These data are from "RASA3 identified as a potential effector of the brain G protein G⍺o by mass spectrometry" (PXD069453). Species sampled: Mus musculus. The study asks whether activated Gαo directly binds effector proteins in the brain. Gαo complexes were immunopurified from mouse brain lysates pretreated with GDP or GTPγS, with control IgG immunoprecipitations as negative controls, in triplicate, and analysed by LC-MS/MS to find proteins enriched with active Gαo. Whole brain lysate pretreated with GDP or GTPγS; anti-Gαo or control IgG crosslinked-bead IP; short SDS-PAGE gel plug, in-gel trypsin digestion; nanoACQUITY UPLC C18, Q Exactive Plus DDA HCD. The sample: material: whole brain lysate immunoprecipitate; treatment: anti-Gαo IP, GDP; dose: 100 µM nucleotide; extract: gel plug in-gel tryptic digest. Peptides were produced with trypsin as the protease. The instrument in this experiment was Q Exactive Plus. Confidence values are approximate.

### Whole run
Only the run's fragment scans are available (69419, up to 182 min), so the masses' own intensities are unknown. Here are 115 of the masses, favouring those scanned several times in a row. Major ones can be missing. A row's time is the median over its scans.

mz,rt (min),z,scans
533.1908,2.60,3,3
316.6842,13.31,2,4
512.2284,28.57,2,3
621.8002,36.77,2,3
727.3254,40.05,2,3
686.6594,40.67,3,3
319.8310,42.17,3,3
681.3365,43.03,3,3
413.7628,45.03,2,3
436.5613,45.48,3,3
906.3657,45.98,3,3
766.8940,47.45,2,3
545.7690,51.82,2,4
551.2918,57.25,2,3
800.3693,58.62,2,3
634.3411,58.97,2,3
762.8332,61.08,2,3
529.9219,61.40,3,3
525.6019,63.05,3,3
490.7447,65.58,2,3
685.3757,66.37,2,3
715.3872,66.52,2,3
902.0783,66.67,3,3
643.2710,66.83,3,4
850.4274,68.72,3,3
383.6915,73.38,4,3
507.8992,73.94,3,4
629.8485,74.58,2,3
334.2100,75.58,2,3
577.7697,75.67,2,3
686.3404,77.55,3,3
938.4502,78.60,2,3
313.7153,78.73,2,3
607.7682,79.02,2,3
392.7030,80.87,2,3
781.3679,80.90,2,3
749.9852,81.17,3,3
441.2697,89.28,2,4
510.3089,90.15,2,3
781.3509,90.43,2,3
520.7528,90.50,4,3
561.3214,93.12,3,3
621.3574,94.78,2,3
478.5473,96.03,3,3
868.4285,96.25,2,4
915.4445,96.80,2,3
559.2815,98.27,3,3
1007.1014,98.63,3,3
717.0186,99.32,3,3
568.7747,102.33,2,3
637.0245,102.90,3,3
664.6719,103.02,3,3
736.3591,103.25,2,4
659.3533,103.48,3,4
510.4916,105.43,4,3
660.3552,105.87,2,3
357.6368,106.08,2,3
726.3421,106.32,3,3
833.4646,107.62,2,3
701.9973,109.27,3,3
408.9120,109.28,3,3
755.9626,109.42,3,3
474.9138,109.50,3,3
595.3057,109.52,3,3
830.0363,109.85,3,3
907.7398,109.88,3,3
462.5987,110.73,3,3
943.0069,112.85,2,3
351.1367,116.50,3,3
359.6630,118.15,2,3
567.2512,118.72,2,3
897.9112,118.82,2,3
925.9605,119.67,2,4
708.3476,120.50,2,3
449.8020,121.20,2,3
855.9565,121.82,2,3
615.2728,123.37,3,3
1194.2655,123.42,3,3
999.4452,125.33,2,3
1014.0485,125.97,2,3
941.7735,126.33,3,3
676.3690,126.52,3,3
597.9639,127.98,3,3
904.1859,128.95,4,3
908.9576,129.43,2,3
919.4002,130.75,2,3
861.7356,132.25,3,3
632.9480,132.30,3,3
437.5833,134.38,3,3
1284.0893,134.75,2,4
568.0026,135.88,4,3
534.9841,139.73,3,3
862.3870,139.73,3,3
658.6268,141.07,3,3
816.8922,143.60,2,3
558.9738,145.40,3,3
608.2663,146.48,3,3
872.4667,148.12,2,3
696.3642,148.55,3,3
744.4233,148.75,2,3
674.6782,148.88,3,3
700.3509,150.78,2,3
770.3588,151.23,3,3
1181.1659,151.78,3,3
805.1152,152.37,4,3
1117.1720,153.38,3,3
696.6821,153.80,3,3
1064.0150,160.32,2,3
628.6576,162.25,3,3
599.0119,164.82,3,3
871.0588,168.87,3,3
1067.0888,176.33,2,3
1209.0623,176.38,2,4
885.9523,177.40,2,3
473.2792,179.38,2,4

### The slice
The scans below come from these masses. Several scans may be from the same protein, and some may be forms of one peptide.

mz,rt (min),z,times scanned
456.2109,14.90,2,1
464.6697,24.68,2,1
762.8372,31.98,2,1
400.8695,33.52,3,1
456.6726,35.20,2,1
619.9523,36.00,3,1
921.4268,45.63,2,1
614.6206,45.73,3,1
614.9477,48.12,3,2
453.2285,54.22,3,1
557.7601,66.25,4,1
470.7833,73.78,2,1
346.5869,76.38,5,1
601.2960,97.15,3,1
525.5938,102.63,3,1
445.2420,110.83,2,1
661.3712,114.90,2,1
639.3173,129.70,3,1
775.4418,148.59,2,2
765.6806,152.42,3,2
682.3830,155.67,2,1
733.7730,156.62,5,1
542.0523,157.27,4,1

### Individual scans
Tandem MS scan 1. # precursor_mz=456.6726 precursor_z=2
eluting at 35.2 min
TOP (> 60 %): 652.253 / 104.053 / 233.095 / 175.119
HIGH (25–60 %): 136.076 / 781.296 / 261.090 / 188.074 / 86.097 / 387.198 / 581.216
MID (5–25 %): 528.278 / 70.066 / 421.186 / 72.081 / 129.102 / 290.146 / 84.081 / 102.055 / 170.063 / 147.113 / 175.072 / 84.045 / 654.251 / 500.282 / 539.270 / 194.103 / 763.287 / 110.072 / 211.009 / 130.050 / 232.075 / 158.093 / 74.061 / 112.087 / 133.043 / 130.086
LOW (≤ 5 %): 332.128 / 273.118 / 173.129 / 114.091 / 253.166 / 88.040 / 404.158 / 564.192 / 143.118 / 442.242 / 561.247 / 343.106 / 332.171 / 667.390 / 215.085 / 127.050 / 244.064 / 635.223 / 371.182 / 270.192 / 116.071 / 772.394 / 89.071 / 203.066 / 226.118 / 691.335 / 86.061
Matched peaks:
175.12: y1 +R
290.15: y2 +D
421.19: y3 +M
581.22: y4 +C(cam)
652.25: y5 +A
781.30: y6 +E
261.09: b2 +ME
332.13: b3 +A
158.09: y1-NH3
273.12: y2-NH3
404.16: y3-NH3
564.19: y4-NH3
635.22: y5-NH3
763.29: y6-H2O
233.10: a2
232.08: internal-AC(cam)
84.05: immonium E-H2O
88.04: immonium D
102.06: immonium E
104.05: immonium M
112.09: immonium R-NH3
133.04: immonium C(cam)
First choice: MEAC(cam)MDR
Estimated confidence: very high
Could also be: nothing close
Source protein: Guanine nucleotide-binding protein G(I)/G(S)/G(O) subunit gamma-4 (Gng4, P50153)

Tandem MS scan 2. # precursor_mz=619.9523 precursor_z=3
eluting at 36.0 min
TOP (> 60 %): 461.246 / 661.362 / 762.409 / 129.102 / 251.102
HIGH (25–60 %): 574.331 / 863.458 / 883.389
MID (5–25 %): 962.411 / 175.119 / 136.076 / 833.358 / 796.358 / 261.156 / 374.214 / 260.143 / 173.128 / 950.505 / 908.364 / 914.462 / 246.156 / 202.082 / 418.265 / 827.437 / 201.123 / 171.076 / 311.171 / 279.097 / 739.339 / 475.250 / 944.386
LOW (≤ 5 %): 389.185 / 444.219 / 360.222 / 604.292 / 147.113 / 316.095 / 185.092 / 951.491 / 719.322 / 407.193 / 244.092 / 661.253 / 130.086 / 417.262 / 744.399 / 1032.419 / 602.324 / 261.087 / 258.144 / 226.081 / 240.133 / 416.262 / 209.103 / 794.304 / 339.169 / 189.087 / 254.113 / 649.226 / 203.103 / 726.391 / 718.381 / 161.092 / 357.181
Matched peaks:
175.12: y1 +R
246.16: y2 +A
374.21: y3 +Q
461.25: y4 +S
574.33: y5 +I
661.36: y6 +S
762.41: y7 +T
863.46: y8 +T
260.14: b2 +MK
389.19: b3 +E
908.36: b8
444.22: y4-NH3
744.40: y7-H2O
833.36: b16-H2O^2+
161.09: internal-ST-CO
171.08: internal-ST-H2O
173.13: internal-SI-CO
185.09: internal-TT-H2O
189.09: internal-ST
201.12: internal-SI
202.08: internal-SN
203.10: internal-TT
240.13: internal-KE-H2O
258.14: internal-KE
First choice: MKEGM(ox)SNNSTTSISQAR
Estimated confidence: very high
Could also be: nothing close
Source protein: Guanine nucleotide-binding protein G(I)/G(S)/G(O) subunit gamma-4 (Gng4, P50153)

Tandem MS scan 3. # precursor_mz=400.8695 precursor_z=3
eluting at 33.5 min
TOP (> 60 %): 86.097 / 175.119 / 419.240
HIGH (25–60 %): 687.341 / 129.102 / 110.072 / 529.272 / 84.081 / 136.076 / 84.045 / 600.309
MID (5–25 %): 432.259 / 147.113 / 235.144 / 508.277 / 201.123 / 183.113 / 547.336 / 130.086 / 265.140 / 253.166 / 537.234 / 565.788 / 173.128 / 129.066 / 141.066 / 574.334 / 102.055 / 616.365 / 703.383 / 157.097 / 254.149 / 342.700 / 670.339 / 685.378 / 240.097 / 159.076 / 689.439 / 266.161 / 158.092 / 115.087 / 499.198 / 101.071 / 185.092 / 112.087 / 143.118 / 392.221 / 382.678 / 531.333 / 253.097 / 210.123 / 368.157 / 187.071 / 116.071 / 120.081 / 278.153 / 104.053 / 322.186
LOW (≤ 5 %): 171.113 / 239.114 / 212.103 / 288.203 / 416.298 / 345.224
Matched peaks:
175.12: y1 +R
322.19: y2 +F
419.24: y3 +P
210.12: y3^2+
547.34: y4 +K
342.70: y5^2+ +H
158.09: y1-NH3
239.11: b2-H2O
240.10: b2-NH3
368.16: b3-H2O
499.20: b4-H2O
382.68: b6-H2O^2+
101.07: a1
84.05: immonium E-H2O
84.08: immonium K-NH3
102.06: immonium E
104.05: immonium M
110.07: immonium H
112.09: immonium R-NH3
120.08: immonium F
First choice: QQEMHKPFR
Estimated confidence: very high
Could also be: nothing close
Source protein: Rho GTPase-activating protein 21 (Arhgap21, Q6DFV3)

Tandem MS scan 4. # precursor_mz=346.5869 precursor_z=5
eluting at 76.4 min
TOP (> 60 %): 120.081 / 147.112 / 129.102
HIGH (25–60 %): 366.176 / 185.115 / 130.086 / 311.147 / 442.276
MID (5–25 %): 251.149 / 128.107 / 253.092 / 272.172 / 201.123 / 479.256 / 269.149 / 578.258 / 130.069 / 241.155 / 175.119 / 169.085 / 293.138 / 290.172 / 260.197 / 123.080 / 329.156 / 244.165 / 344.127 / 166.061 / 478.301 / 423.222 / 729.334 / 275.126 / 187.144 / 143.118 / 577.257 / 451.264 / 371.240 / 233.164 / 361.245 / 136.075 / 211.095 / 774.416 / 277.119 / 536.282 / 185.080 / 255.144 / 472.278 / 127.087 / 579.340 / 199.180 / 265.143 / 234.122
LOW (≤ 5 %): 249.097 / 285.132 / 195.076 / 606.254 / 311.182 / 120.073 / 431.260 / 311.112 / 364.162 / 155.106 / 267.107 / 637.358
Matched peaks:
147.11: y1 +K
260.20: y2 +L
361.25: y3 +T
637.36: y5 +FE
774.42: y6 +H
479.26: b4
129.10: y1-H2O
130.09: y1-NH3
472.28: y4-H2O
199.18: a2
451.26: a4
364.16: internal-PEH
366.18: internal-IHD
120.08: immonium F
First choice: LIHDLPEHHFETLK
Estimated confidence: high
Could also be: nothing close
Source protein: Rho GTPase-activating protein 21 (Arhgap21, Q6DFV3)

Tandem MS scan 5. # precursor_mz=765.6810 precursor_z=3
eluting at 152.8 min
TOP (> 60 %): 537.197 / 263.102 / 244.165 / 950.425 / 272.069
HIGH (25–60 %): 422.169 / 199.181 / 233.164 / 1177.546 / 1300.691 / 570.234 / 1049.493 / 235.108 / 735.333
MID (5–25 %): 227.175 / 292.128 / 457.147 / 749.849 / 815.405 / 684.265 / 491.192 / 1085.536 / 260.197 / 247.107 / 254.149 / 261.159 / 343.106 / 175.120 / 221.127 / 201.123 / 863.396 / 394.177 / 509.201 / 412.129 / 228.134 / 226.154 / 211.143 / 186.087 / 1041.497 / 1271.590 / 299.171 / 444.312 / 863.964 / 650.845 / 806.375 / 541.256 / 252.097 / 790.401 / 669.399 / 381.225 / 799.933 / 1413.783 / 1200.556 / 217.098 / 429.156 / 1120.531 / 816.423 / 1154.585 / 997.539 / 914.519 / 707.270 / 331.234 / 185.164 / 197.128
Matched peaks:
244.17: y2 +PK
381.23: y3 +H
541.26: y4 +C(cam)
735.33: y6 +GH
863.40: y7 +Q
950.43: y8 +S
1049.49: y9 +V
1120.53: y10 +A
1177.55: y11 +G
749.85: y14^2+ +SAY
806.38: y15^2+ +L
422.17: b3 +(pyro)-QYF
537.20: b4 +D
684.27: b5 +F
226.15: y2-H2O
247.11: a2
394.18: a3
509.20: a4
228.13: internal-GAV
292.13: internal-AYG
First choice: (pyro)-QYFDFLSAYGAVSQGHC(cam)HPK
Estimated confidence: very high
Could also be: nothing close
Source protein: Ornithine aminotransferase, mitochondrial (Oat, P29758)

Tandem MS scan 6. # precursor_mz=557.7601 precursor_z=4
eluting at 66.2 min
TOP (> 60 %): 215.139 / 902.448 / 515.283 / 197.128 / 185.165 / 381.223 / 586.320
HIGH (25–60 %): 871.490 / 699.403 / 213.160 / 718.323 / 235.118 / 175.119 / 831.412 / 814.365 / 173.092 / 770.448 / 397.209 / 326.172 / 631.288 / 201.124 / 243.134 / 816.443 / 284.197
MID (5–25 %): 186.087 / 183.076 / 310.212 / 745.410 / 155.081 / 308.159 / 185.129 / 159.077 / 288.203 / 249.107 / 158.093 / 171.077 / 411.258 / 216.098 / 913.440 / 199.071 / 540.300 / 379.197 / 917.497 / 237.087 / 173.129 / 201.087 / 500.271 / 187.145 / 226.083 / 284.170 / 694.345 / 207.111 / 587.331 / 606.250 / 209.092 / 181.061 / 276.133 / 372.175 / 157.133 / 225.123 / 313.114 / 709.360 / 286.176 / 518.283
Matched peaks:
284.17: y2 +HK
381.22: y3 +P
518.28: y4 +H
745.41: y6 +NI
816.44: y7 +A
917.50: y8 +T
606.25: b5
500.27: y4-H2O
694.35: y13-NH3^2+
199.07: b2-H2O
First choice: ESFQNMSQNASSTANIHPHK
Estimated confidence: high
Could also be: nothing close
Source protein: Rho GTPase-activating protein 21 (Arhgap21, Q6DFV3)

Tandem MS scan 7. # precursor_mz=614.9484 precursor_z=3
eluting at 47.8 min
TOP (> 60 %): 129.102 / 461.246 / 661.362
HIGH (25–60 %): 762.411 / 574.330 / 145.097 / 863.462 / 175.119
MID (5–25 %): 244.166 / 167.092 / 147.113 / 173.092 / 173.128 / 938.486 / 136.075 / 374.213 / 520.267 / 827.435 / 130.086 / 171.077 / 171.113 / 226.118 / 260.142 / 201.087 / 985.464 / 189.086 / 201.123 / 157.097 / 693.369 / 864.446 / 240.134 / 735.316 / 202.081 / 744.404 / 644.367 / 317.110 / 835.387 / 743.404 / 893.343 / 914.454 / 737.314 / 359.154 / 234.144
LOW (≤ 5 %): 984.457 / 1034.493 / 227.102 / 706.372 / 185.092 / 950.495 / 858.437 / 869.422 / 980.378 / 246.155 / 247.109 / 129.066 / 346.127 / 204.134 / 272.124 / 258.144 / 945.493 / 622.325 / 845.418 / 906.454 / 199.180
Matched peaks:
175.12: y1 +R
246.16: y2 +A
374.21: y3 +Q
461.25: y4 +S
574.33: y5 +I
661.36: y6 +S
762.41: y7 +T
863.46: y8 +T
950.50: y9 +S
260.14: b2 +MK
893.34: b8
980.38: b9 +S
735.32: b14^2+
744.40: y7-H2O
171.08: internal-ST-H2O
173.13: internal-SI-CO
189.09: internal-ST
201.12: internal-SI
202.08: internal-NS
240.13: internal-KE-H2O
258.14: internal-KE
317.11: internal-SN(deam)N
First choice: MKEGMSN(deam)NSTTSISQAR
Estimated confidence: low
Could also be: MKEGMSNN(deam)STTSISQAR, low
Source protein: Guanine nucleotide-binding protein G(I)/G(S)/G(O) subunit gamma-4 (Gng4, P50153)

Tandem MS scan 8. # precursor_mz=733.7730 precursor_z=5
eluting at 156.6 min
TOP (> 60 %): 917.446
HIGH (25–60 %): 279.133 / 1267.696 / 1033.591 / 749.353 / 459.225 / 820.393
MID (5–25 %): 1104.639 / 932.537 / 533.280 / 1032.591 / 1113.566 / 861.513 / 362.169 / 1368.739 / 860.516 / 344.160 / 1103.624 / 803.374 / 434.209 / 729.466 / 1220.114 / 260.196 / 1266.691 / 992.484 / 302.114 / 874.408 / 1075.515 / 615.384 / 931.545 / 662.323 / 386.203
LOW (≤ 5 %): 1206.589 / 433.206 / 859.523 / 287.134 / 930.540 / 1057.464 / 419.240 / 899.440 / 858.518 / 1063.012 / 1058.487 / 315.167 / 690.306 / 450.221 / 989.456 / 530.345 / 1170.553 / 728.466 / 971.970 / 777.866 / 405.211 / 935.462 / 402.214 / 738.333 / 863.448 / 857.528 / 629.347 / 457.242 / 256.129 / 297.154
Matched peaks:
419.24: y3 +PFR
533.28: y4 +N
662.32: y5 +E
749.35: y6 +S
820.39: y7 +A
917.45: y8 +P
459.23: y8^2+
1113.57: y10 +PV
315.17: b3 +VSQ
386.20: b4 +A
457.24: b5 +A
1058.49: b19^2+
738.33: b20^3+ +P
1220.11: b22^2+ +LI
402.21: y3-NH3
803.37: y7-NH3
899.44: y8-H2O
450.22: y8-H2O^2+
297.15: b3-H2O
256.13: internal-PAS
287.13: internal-SQA
First choice: VSQAASDLLAYC(cam)EAHVREDPLIIPVPASENPFR
Estimated confidence: high
Could also be: nothing close
Source protein: Guanine nucleotide-binding protein G(I)/G(S)/G(O) subunit gamma-4 (Gng4, P50153)

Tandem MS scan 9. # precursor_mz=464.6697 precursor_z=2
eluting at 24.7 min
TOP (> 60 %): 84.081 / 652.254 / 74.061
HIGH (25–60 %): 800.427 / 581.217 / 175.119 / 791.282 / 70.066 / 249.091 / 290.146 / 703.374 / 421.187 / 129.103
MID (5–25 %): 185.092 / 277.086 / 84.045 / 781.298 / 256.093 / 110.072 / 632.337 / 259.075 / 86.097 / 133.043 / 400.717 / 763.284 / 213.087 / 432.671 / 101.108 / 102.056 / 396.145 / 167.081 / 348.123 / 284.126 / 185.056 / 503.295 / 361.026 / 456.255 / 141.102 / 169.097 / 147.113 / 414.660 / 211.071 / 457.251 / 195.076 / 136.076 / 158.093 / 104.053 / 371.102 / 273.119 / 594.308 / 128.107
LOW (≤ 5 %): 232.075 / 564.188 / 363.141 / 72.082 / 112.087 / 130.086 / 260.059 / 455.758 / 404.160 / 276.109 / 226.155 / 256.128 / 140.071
Relative to scan 1, the neutral mass is about 15.99 Da heavier. Recurring here: scan 1's y1, y2, y3, y4, y5 and y6. Moved by the same mass: that scan's b2 to 277.09, b3 to 348.12.
Matched peaks:
175.12: y1 +R
290.15: y2 +D
421.19: y3 +M
581.22: y4 +C(cam)
652.25: y5 +A
781.30: y6 +E
277.09: b2 +M(ox)E
348.12: b3 +A
158.09: y1-NH3
273.12: y2-NH3
404.16: y3-NH3
564.19: y4-NH3
763.28: y6-H2O
213.09: b2-CH4SO
259.08: b2-H2O
284.13: b3-CH4SO
249.09: a2
432.67: precursor-CH4SO^2+
84.05: immonium E-H2O
102.06: immonium E
104.05: immonium M
112.09: immonium R-NH3
133.04: immonium C(cam)
First choice: M(ox)EAC(cam)MDR
Estimated confidence: very high
Could also be: nothing close
Source protein: Guanine nucleotide-binding protein G(I)/G(S)/G(O) subunit gamma-4 (Gng4, P50153)

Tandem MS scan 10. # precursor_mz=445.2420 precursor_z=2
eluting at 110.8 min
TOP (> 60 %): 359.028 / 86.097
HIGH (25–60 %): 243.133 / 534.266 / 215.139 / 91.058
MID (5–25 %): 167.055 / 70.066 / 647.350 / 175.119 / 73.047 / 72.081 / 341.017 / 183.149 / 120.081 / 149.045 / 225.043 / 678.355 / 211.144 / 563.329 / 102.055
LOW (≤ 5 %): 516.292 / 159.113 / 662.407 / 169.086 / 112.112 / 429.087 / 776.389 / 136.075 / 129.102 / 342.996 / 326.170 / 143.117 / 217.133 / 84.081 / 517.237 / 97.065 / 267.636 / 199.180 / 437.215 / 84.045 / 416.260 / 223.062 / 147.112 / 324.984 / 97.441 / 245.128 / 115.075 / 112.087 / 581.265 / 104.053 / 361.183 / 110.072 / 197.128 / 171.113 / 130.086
Matched peaks:
175.12: y1 +R
437.22: y3 +FD
534.27: y4 +P
267.64: y4^2+
647.35: y5 +L
776.39: y6 +E
243.13: b2 +LE
517.24: y4-NH3
215.14: a2
183.15: internal-LP-CO
211.14: internal-LP
217.13: internal-PF-CO
245.13: internal-PF
70.07: immonium P
84.05: immonium E-H2O
86.10: immonium L/I
102.06: immonium E
112.09: immonium R-NH3
120.08: immonium F
First choice: LELPFDR
Estimated confidence: high
Could also be: nothing close
Source protein: Pannexin-2 (Panx2, Q6IMP4)

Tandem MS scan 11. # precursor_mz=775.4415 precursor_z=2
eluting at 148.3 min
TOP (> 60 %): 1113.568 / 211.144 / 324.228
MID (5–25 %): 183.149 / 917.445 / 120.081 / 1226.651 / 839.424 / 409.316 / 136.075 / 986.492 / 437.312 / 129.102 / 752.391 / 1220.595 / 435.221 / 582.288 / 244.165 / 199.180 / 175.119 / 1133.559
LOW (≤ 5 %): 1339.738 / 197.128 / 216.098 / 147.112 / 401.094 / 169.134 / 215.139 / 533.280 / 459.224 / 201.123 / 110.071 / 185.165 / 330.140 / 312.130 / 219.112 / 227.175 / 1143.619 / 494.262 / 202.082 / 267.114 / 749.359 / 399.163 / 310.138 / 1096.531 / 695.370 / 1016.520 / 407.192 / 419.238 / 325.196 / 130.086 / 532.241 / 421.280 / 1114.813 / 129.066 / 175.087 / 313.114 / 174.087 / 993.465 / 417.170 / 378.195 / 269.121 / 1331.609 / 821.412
Against scan 8, this peptide measures about 2114.96 Da lighter. Recurring here: scan 8's y3, y4, y6, y8, y8^2+ and y10.
Matched peaks:
175.12: y1 +R
419.24: y3 +PF
533.28: y4 +N
749.36: y6 +SE
917.45: y8 +PA
459.22: y8^2+
1016.52: y9 +V
1113.57: y10 +P
1226.65: y11 +I
1339.74: y12 +I
211.14: b2 +PL
324.23: b3 +I
437.31: b4 +I
1096.53: y10-NH3
183.15: a2
409.32: a4
169.13: internal-PV-CO
197.13: internal-PV
199.18: internal-LI-CO
227.18: internal-LI
120.08: immonium F
First choice: PLIIPVPASENPFR
Estimated confidence: very high
Could also be: nothing close
Source protein: Guanine nucleotide-binding protein G(I)/G(S)/G(O) subunit gamma-4 (Gng4, P50153)

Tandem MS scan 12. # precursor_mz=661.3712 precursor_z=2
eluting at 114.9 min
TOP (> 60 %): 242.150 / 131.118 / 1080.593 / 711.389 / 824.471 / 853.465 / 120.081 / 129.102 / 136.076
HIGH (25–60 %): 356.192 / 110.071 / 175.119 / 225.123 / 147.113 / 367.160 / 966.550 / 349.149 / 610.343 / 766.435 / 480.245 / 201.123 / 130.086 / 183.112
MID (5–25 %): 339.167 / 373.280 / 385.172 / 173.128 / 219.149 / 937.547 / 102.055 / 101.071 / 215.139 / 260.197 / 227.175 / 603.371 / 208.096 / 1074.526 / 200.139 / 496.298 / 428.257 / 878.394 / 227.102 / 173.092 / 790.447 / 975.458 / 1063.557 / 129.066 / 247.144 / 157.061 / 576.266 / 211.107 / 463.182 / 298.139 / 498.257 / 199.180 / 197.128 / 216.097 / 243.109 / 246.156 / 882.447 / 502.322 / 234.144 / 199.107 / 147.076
Matched peaks:
147.11: y1 +K
260.20: y2 +L
373.28: y3 +I
502.32: y4 +E
603.37: y5 +T
766.44: y6 +Y
853.47: y7 +S
966.55: y8 +L
1080.59: y9 +N
242.15: b2 +LQ
356.19: b3 +N
129.10: y1-H2O
130.09: y1-NH3
1063.56: y9-NH3
225.12: b2-NH3
339.17: b3-NH3
101.07: immonium Q
102.06: immonium E
136.08: immonium Y
First choice: LQNLSYTEILK
Estimated confidence: very high
Could also be: nothing close
Source protein: Engulfment and cell motility protein 1 (Elmo1, Q8BPU7)

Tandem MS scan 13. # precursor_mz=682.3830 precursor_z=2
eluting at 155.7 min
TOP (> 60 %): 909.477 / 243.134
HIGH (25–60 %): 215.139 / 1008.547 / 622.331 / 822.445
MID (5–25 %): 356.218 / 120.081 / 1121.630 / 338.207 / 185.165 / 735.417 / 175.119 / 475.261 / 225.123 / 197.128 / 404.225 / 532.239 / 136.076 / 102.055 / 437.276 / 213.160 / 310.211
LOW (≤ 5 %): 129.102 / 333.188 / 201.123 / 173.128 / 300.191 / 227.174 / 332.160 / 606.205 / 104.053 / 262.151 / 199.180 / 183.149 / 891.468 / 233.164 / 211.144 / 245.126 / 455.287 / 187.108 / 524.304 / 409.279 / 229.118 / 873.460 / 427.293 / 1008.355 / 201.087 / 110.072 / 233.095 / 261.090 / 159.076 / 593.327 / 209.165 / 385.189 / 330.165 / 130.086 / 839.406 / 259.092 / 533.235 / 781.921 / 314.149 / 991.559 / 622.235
Matched peaks:
175.12: y1 +R
262.15: y2 +S
333.19: y3 +A
404.23: y4 +A
475.26: y5 +A
622.33: y6 +F
735.42: y7 +I
822.45: y8 +S
909.48: y9 +S
1008.55: y10 +V
1121.63: y11 +L
243.13: b2 +EL
356.22: b3 +L
455.29: b4 +V
245.13: y2-NH3
891.47: y9-H2O
225.12: b2-H2O
338.21: b3-H2O
437.28: b4-H2O
524.30: b5-H2O
102.06: a1
215.14: a2
427.29: a4
159.08: internal-AS
173.13: internal-SI-CO
185.17: internal-LV-CO
187.11: internal-VS
199.18: internal-LL-CO
201.12: internal-SI
213.16: internal-LV
227.17: internal-LL
300.19: internal-LVS
120.08: immonium F
First choice: ELLVSSIFAAASR
Estimated confidence: very high
Could also be: nothing close
Source protein: Rho GTPase-activating protein 21 (Arhgap21, Q6DFV3)

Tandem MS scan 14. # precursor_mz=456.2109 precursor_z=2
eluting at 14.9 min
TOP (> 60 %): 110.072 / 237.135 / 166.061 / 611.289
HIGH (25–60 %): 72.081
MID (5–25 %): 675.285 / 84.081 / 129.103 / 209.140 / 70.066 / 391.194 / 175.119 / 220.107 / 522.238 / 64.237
Matched peaks:
175.12: y1 +R
391.19: y3 +SE
675.29: y5 +HM(ox)
237.14: b2 +VH
611.29: y5-CH4SO
209.14: a2
72.08: immonium V
110.07: immonium H
First choice: VHHM(ox)SER
Estimated confidence: high
Could also be: nothing close
Source protein: BTB/POZ domain-containing protein KCTD6 (Kctd6, Q8BNL5)

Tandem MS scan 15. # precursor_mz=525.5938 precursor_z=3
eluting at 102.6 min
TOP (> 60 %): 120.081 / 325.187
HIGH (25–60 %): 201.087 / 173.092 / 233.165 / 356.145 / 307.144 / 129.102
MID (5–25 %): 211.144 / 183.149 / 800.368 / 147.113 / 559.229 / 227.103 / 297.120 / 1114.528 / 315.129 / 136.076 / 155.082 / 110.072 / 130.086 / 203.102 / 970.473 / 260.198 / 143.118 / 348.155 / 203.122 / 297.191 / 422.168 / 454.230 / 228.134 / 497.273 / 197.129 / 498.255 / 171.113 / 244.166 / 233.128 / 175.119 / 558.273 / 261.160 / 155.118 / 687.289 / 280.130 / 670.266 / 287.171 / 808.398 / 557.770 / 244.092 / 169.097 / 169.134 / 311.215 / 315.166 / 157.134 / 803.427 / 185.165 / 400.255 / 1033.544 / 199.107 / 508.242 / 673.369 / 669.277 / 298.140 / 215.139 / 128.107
Matched peaks:
147.11: y1 +K
307.14: y2 +C(cam)
422.17: y3 +D
559.23: y4 +H
687.29: y5 +Q
800.37: y6 +L
970.47: y8 +GL
1114.53: y10 +GS
557.77: y10^2+
201.09: b2 +AE
348.16: b3 +F
129.10: y1-H2O
130.09: y1-NH3
669.28: y5-H2O
670.27: y5-NH3
173.09: a2
143.12: internal-LG-CO
171.11: internal-LG
233.17: internal-FL-CO
261.16: internal-FL
315.17: internal-LGSG
110.07: immonium H
120.08: immonium F
558.27: y10^2+ isotope
First choice: AEFLGSGLLQHDC(cam)K
Estimated confidence: very high
Could also be: nothing close
Source protein: Long-chain-fatty-acid--CoA ligase 6 (Acsl6, Q91WC3)

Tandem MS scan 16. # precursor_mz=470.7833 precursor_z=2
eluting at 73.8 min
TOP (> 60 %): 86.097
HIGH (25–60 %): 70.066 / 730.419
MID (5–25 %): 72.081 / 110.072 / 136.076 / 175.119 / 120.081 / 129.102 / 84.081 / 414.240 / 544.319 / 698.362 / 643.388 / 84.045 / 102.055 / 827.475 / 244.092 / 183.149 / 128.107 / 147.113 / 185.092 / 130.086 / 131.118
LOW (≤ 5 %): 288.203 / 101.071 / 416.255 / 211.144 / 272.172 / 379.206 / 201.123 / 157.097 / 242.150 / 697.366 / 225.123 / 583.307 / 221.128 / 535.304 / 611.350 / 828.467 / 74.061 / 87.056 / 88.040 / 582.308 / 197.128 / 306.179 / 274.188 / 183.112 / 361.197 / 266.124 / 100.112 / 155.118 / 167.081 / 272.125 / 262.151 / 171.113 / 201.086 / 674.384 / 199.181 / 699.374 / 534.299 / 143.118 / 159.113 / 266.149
Matched peaks:
175.12: y1 +R
544.32: y4 +QLQ
643.39: y5 +V
730.42: y6 +S
827.48: y7 +P
414.24: y7^2+
211.14: b2 +LP
183.15: a2
157.10: internal-PS-CO
167.08: internal-PS-H2O
185.09: internal-PS
242.15: internal-QL
70.07: immonium P
72.08: immonium V
84.05: immonium Q-NH3
86.10: immonium L/I
101.07: immonium Q
First choice: LPSVQLQR
Estimated confidence: very high
Could also be: nothing close
Source protein: Pannexin-2 (Panx2, Q6IMP4)

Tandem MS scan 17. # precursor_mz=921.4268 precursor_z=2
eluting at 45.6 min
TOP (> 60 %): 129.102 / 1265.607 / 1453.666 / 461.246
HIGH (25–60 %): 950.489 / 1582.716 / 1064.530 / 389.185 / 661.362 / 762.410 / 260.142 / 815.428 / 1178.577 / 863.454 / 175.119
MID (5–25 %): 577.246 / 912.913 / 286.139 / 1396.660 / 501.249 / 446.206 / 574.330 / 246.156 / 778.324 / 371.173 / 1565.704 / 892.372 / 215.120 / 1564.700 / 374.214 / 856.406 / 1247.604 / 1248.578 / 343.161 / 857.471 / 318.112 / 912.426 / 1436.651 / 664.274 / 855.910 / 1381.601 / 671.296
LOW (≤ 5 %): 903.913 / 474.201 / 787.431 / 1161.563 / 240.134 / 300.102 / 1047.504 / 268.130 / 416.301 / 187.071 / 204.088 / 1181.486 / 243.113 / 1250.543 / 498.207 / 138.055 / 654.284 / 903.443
Relative to scan 2, the neutral mass is about 16.00 Da lighter. Recurring here: that scan's y1, y2, y3, y4, y5, y6, y7 and y8. Moved by the same mass: that scan's b8 to 892.37.
Matched peaks:
175.12: y1 +R
246.16: y2 +A
374.21: y3 +Q
461.25: y4 +S
574.33: y5 +I
661.36: y6 +S
762.41: y7 +T
863.45: y8 +T
950.49: y9 +S
1064.53: y10 +N
1178.58: y11 +N
1265.61: y12 +S
1396.66: y13 +M
1453.67: y14 +G
1582.72: y15 +E
855.91: y16^2+ +K
260.14: b2 +MK
389.19: b3 +E
446.21: b4 +G
577.25: b5 +M
664.27: b6 +S
778.32: b7 +N
892.37: b8 +N
1181.49: b11 +STT
1381.60: b13 +SI
1047.50: y10-NH3
1247.60: y12-H2O
1248.58: y12-NH3
1436.65: y14-NH3
1564.70: y15-H2O
243.11: b2-NH3
371.17: b3-H2O
912.43: precursor-H2O^2+
912.91: precursor-NH3^2+
187.07: internal-EG
300.10: internal-EGM-H2O
318.11: internal-EGM
856.41: y16^2+ isotope
1565.70: y15-H2O isotope
First choice: MKEGMSNNSTTSISQAR
Estimated confidence: very high
Could also be: nothing close
Source protein: Guanine nucleotide-binding protein G(I)/G(S)/G(O) subunit gamma-4 (Gng4, P50153)

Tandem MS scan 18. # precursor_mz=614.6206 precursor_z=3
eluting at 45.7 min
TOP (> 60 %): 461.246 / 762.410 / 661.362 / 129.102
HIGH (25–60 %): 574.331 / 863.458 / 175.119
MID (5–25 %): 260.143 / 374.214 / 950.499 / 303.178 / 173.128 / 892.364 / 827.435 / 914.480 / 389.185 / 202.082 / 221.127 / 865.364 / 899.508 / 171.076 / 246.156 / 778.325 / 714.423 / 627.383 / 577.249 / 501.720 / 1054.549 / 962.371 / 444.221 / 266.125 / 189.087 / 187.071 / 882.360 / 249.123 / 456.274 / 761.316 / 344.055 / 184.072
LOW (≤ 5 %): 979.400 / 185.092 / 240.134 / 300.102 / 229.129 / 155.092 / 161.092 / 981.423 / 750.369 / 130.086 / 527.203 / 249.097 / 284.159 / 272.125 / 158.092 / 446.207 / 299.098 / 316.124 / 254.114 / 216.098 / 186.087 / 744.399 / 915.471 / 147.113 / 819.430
The same neutral mass as scan 17, at another charge and at about the same time. The peaks in common include scan 17's y2, y3, y4, y5, y6, y7, y8 and y9.
Matched peaks:
175.12: y1 +R
246.16: y2 +A
374.21: y3 +Q
461.25: y4 +S
574.33: y5 +I
661.36: y6 +S
762.41: y7 +T
863.46: y8 +T
950.50: y9 +S
260.14: b2 +MK
389.19: b3 +E
446.21: b4 +G
577.25: b5 +M
778.33: b7 +SN
892.36: b8 +N
979.40: b9 +S
158.09: y1-NH3
229.13: y2-NH3
444.22: y4-NH3
744.40: y7-H2O
962.37: b9-NH3
161.09: internal-ST-CO
171.08: internal-ST-H2O
184.07: internal-SN-H2O
187.07: internal-EG
189.09: internal-ST
202.08: internal-SN
216.10: internal-SQ
316.12: internal-SNN
First choice: MKEGMSNNSTTSISQAR
Estimated confidence: very high
Could also be: nothing close
Source protein: Guanine nucleotide-binding protein G(I)/G(S)/G(O) subunit gamma-4 (Gng4, P50153)

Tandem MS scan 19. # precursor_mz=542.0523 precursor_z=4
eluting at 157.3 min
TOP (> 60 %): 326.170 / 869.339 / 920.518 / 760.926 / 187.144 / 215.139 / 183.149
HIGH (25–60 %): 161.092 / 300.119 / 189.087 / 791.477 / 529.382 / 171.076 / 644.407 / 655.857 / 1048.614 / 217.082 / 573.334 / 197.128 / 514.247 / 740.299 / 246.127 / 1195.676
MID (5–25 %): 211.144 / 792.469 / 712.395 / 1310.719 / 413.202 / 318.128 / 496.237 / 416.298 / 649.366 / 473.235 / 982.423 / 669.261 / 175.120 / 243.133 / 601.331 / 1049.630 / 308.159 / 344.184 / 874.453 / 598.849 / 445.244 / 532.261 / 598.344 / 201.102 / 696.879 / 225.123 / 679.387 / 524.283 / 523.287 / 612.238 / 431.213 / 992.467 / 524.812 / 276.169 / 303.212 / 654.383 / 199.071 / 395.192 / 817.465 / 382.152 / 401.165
Matched peaks:
303.21: y2 +RK
416.30: y3 +L
529.38: y4 +L
644.41: y5 +D
791.48: y6 +F
920.52: y7 +E
1048.61: y8 +K
524.81: y8^2+
1195.68: y9 +F
598.34: y9^2+
1310.72: y10 +D
655.86: y10^2+
712.40: y11^2+ +L
760.93: y12^2+ +P
817.47: y13^2+ +L
189.09: b2 +TS
318.13: b3 +E
431.21: b4 +L
532.26: b5 +T
171.08: b2-H2O
300.12: b3-H2O
413.20: b4-H2O
514.25: b5-H2O
161.09: a2
183.15: internal-LP-CO
187.14: internal-LT-CO
197.13: internal-LT-H2O
199.07: internal-SE-H2O
211.14: internal-LP
215.14: internal-LT
217.08: internal-SE
225.12: internal-EL-H2O
243.13: internal-EL
276.17: internal-FK
326.17: internal-PLD
473.24: internal-PLDF
601.33: internal-PLDFK
598.85: y9^2+ isotope
First choice: TSELTLPLDFKEFDLLRK
Estimated confidence: very high
Could also be: nothing close
Source protein: BTB/POZ domain-containing protein KCTD6 (Kctd6, Q8BNL5)

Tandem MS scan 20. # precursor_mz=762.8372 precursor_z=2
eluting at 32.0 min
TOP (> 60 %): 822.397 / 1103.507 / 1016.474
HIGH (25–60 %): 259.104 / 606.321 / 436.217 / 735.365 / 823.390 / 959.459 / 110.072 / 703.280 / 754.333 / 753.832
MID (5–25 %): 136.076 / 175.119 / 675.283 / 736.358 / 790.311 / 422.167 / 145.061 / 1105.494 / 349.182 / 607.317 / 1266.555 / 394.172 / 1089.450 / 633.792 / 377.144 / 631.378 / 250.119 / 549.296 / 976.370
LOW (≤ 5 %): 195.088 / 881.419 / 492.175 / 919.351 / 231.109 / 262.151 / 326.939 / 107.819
Matched peaks:
175.12: y1 +R
262.15: y2 +S
349.18: y3 +S
436.22: y4 +S
549.30: y5 +I
606.32: y6 +G
735.37: y7 +E
822.40: y8 +S
959.46: y9 +H
1016.47: y10 +G
1103.51: y11 +S
633.79: y12^2+ +Y
145.06: b2 +SG
259.10: b3 +N
422.17: b4 +Y
703.28: b7 +SGH
790.31: b8 +S
919.35: b9 +E
976.37: b10 +G
1089.45: b11 +I
492.18: b5-NH3
231.11: a3
394.17: a4
675.28: a7
753.83: precursor-H2O^2+
754.33: precursor-NH3^2+
195.09: internal-GH
110.07: immonium H
136.08: immonium Y
First choice: SGNYSGHSEGISSSR
Estimated confidence: very high
Could also be: nothing close
Source protein: Rho GTPase-activating protein 21 (Arhgap21, Q6DFV3)

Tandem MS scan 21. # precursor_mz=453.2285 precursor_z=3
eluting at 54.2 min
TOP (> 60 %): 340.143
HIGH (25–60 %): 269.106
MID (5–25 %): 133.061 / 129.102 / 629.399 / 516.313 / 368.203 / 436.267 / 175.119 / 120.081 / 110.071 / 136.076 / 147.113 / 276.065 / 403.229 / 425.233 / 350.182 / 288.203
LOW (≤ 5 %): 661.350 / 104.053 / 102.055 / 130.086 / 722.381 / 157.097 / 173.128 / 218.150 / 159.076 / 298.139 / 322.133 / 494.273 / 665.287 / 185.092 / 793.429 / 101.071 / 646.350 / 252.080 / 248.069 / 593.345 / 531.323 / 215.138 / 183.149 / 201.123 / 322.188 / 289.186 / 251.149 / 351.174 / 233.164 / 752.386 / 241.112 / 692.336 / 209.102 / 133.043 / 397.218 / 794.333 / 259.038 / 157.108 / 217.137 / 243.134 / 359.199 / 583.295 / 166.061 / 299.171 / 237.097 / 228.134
Matched peaks:
175.12: y1 +R
359.20: y3 +PS
228.13: b2 +NL
157.11: y1-H2O
101.07: immonium Q
102.06: immonium E
First choice: NLLQQESEGPSR
Estimated confidence: low
Could also be: nothing close
Source protein: Oocyte-specific homeobox protein 7 (Obox7, Q4KL20), if the peptide is right
Another precursor seems to contribute: DC(cam)LINAAK, 2+, precursor 452.73. Ions: y1 147.11, y2 218.15, b2 276.07, y3 289.19, y4 403.23, y5 516.31, y6 629.40

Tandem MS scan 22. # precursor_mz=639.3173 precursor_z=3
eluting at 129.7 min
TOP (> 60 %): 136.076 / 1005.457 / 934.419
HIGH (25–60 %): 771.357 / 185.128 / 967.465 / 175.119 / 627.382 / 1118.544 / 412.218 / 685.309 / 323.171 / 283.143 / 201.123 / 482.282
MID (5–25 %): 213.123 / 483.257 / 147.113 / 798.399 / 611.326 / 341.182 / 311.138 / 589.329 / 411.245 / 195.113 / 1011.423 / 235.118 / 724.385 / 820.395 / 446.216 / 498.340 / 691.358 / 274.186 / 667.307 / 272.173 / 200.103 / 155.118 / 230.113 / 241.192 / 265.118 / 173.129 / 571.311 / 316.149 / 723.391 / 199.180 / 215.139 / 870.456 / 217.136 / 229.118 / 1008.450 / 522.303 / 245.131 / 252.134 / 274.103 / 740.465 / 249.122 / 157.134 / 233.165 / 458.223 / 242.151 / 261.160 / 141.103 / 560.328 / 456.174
Matched peaks:
175.12: y1 +R
274.19: y2 +V
411.25: y3 +H
482.28: y4 +A
611.33: y5 +E
771.36: y6 +C(cam)
934.42: y7 +Y
1005.46: y8 +A
1118.54: y9 +L
213.12: b2 +(+26)-VS
341.18: b3 +Q
412.22: b4 +A
483.26: b5 +A
685.31: b7 +SD
798.40: b8 +L
195.11: b2-H2O
323.17: b3-H2O
667.31: b7-H2O
185.13: a2
200.10: internal-QA
201.12: internal-DL-CO
229.12: internal-DL
230.11: internal-AAS
274.10: internal-ASD
316.15: internal-SDL
136.08: immonium Y
First choice: (+26)-VSQAASDLLAYC(cam)EAHVR
Estimated confidence: high
Could also be: nothing close
Source protein: Guanine nucleotide-binding protein G(I)/G(S)/G(O) subunit gamma-4 (Gng4, P50153)

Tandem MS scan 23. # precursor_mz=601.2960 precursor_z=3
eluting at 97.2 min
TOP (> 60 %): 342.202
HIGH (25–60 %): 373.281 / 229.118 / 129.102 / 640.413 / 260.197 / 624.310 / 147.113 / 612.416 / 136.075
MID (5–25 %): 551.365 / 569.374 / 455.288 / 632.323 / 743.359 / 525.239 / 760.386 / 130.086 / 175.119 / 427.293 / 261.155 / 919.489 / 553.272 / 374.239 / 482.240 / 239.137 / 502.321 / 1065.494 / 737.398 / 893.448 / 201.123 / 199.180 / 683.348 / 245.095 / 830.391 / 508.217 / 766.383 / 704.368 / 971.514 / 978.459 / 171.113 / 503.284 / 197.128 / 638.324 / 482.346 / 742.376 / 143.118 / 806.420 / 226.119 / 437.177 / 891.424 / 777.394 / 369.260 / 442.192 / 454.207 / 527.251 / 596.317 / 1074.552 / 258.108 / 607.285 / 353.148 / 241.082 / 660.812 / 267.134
Matched peaks:
147.11: y1 +K
261.16: y2 +N
374.24: y3 +L
503.28: y4 +E
632.32: y5 +E
760.39: y6 +Q
891.42: y7 +M
978.46: y8 +S
1065.49: y9 +S
197.13: b2 +VP
482.24: b5 +GNN
553.27: b6 +A
624.31: b7 +A
737.40: b8 +I
129.10: y1-H2O
130.09: y1-NH3
742.38: y6-H2O
743.36: y6-NH3
607.29: b7-NH3
806.42: b9-H2O
893.45: b10-H2O
596.32: a7
454.21: internal-PGNNA
525.24: internal-PGNNAA
First choice: VPGNNAAISSMQEELNK
Estimated confidence: very high
Could also be: nothing close
Source protein: Rho GTPase-activating protein 21 (Arhgap21, Q6DFV3)

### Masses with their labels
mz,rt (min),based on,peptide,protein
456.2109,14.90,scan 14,VHHM(ox)SER,Kctd6
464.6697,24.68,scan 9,M(ox)EAC(cam)MDR,Gng4
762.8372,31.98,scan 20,SGNYSGHSEGISSSR,Arhgap21
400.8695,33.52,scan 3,QQEMHKPFR,Arhgap21
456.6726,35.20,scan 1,MEAC(cam)MDR,Gng4
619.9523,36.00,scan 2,MKEGM(ox)SNNSTTSISQAR,Gng4
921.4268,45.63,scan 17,MKEGMSNNSTTSISQAR,Gng4
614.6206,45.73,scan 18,MKEGMSNNSTTSISQAR,Gng4
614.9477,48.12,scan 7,MKEGMSN(deam)NSTTSISQAR (site uncertain),Gng4
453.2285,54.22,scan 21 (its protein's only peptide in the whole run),NLLQQESEGPSR (only a guess),"Obox7, if the peptide is right (rests on one peptide)"
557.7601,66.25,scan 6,ESFQNMSQNASSTANIHPHK,Arhgap21
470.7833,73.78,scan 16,LPSVQLQR,Panx2
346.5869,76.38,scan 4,LIHDLPEHHFETLK,Arhgap21
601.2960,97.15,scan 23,VPGNNAAISSMQEELNK,Arhgap21
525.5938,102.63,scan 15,AEFLGSGLLQHDC(cam)K,Acsl6
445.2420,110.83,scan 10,LELPFDR,Panx2
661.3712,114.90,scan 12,LQNLSYTEILK,Elmo1
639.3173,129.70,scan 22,(+26)-VSQAASDLLAYC(cam)EAHVR,Gng4
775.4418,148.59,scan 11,PLIIPVPASENPFR,Gng4
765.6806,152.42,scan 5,(pyro)-QYFDFLSAYGAVSQGHC(cam)HPK,Oat
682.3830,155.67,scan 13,ELLVSSIFAAASR,Arhgap21
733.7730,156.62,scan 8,VSQAASDLLAYC(cam)EAHVREDPLIIPVPASENPFR,Gng4
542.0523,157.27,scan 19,TSELTLPLDFKEFDLLRK,Kctd6

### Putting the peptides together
- Scans 1, 2, 7, 8, 9, 11, 17, 18 and 22: 5 peptides of Guanine nucleotide-binding protein G(I)/G(S)/G(O) subunit gamma-4 (Gng4, P50153). These scans cover residues 1-17, 25-31 and 34-66 of its 75 residues.
- Scans 3, 4, 6, 13, 20 and 23: 6 peptides of Rho GTPase-activating protein 21 (Arhgap21, Q6DFV3). These scans cover residues 343-357, 541-549, 1179-1195, 1256-1269, 1401-1413 and 1913-1932 of its 1945 residues.
- Scans 10 and 16: 2 peptides of Pannexin-2 (Panx2, Q6IMP4). These scans cover residues 46-52 and 282-289 of its 677 residues.
- Scans 14 and 19: 2 peptides of BTB/POZ domain-containing protein KCTD6 (Kctd6, Q8BNL5). These scans cover residues 74-91 and 210-216 of its 237 residues.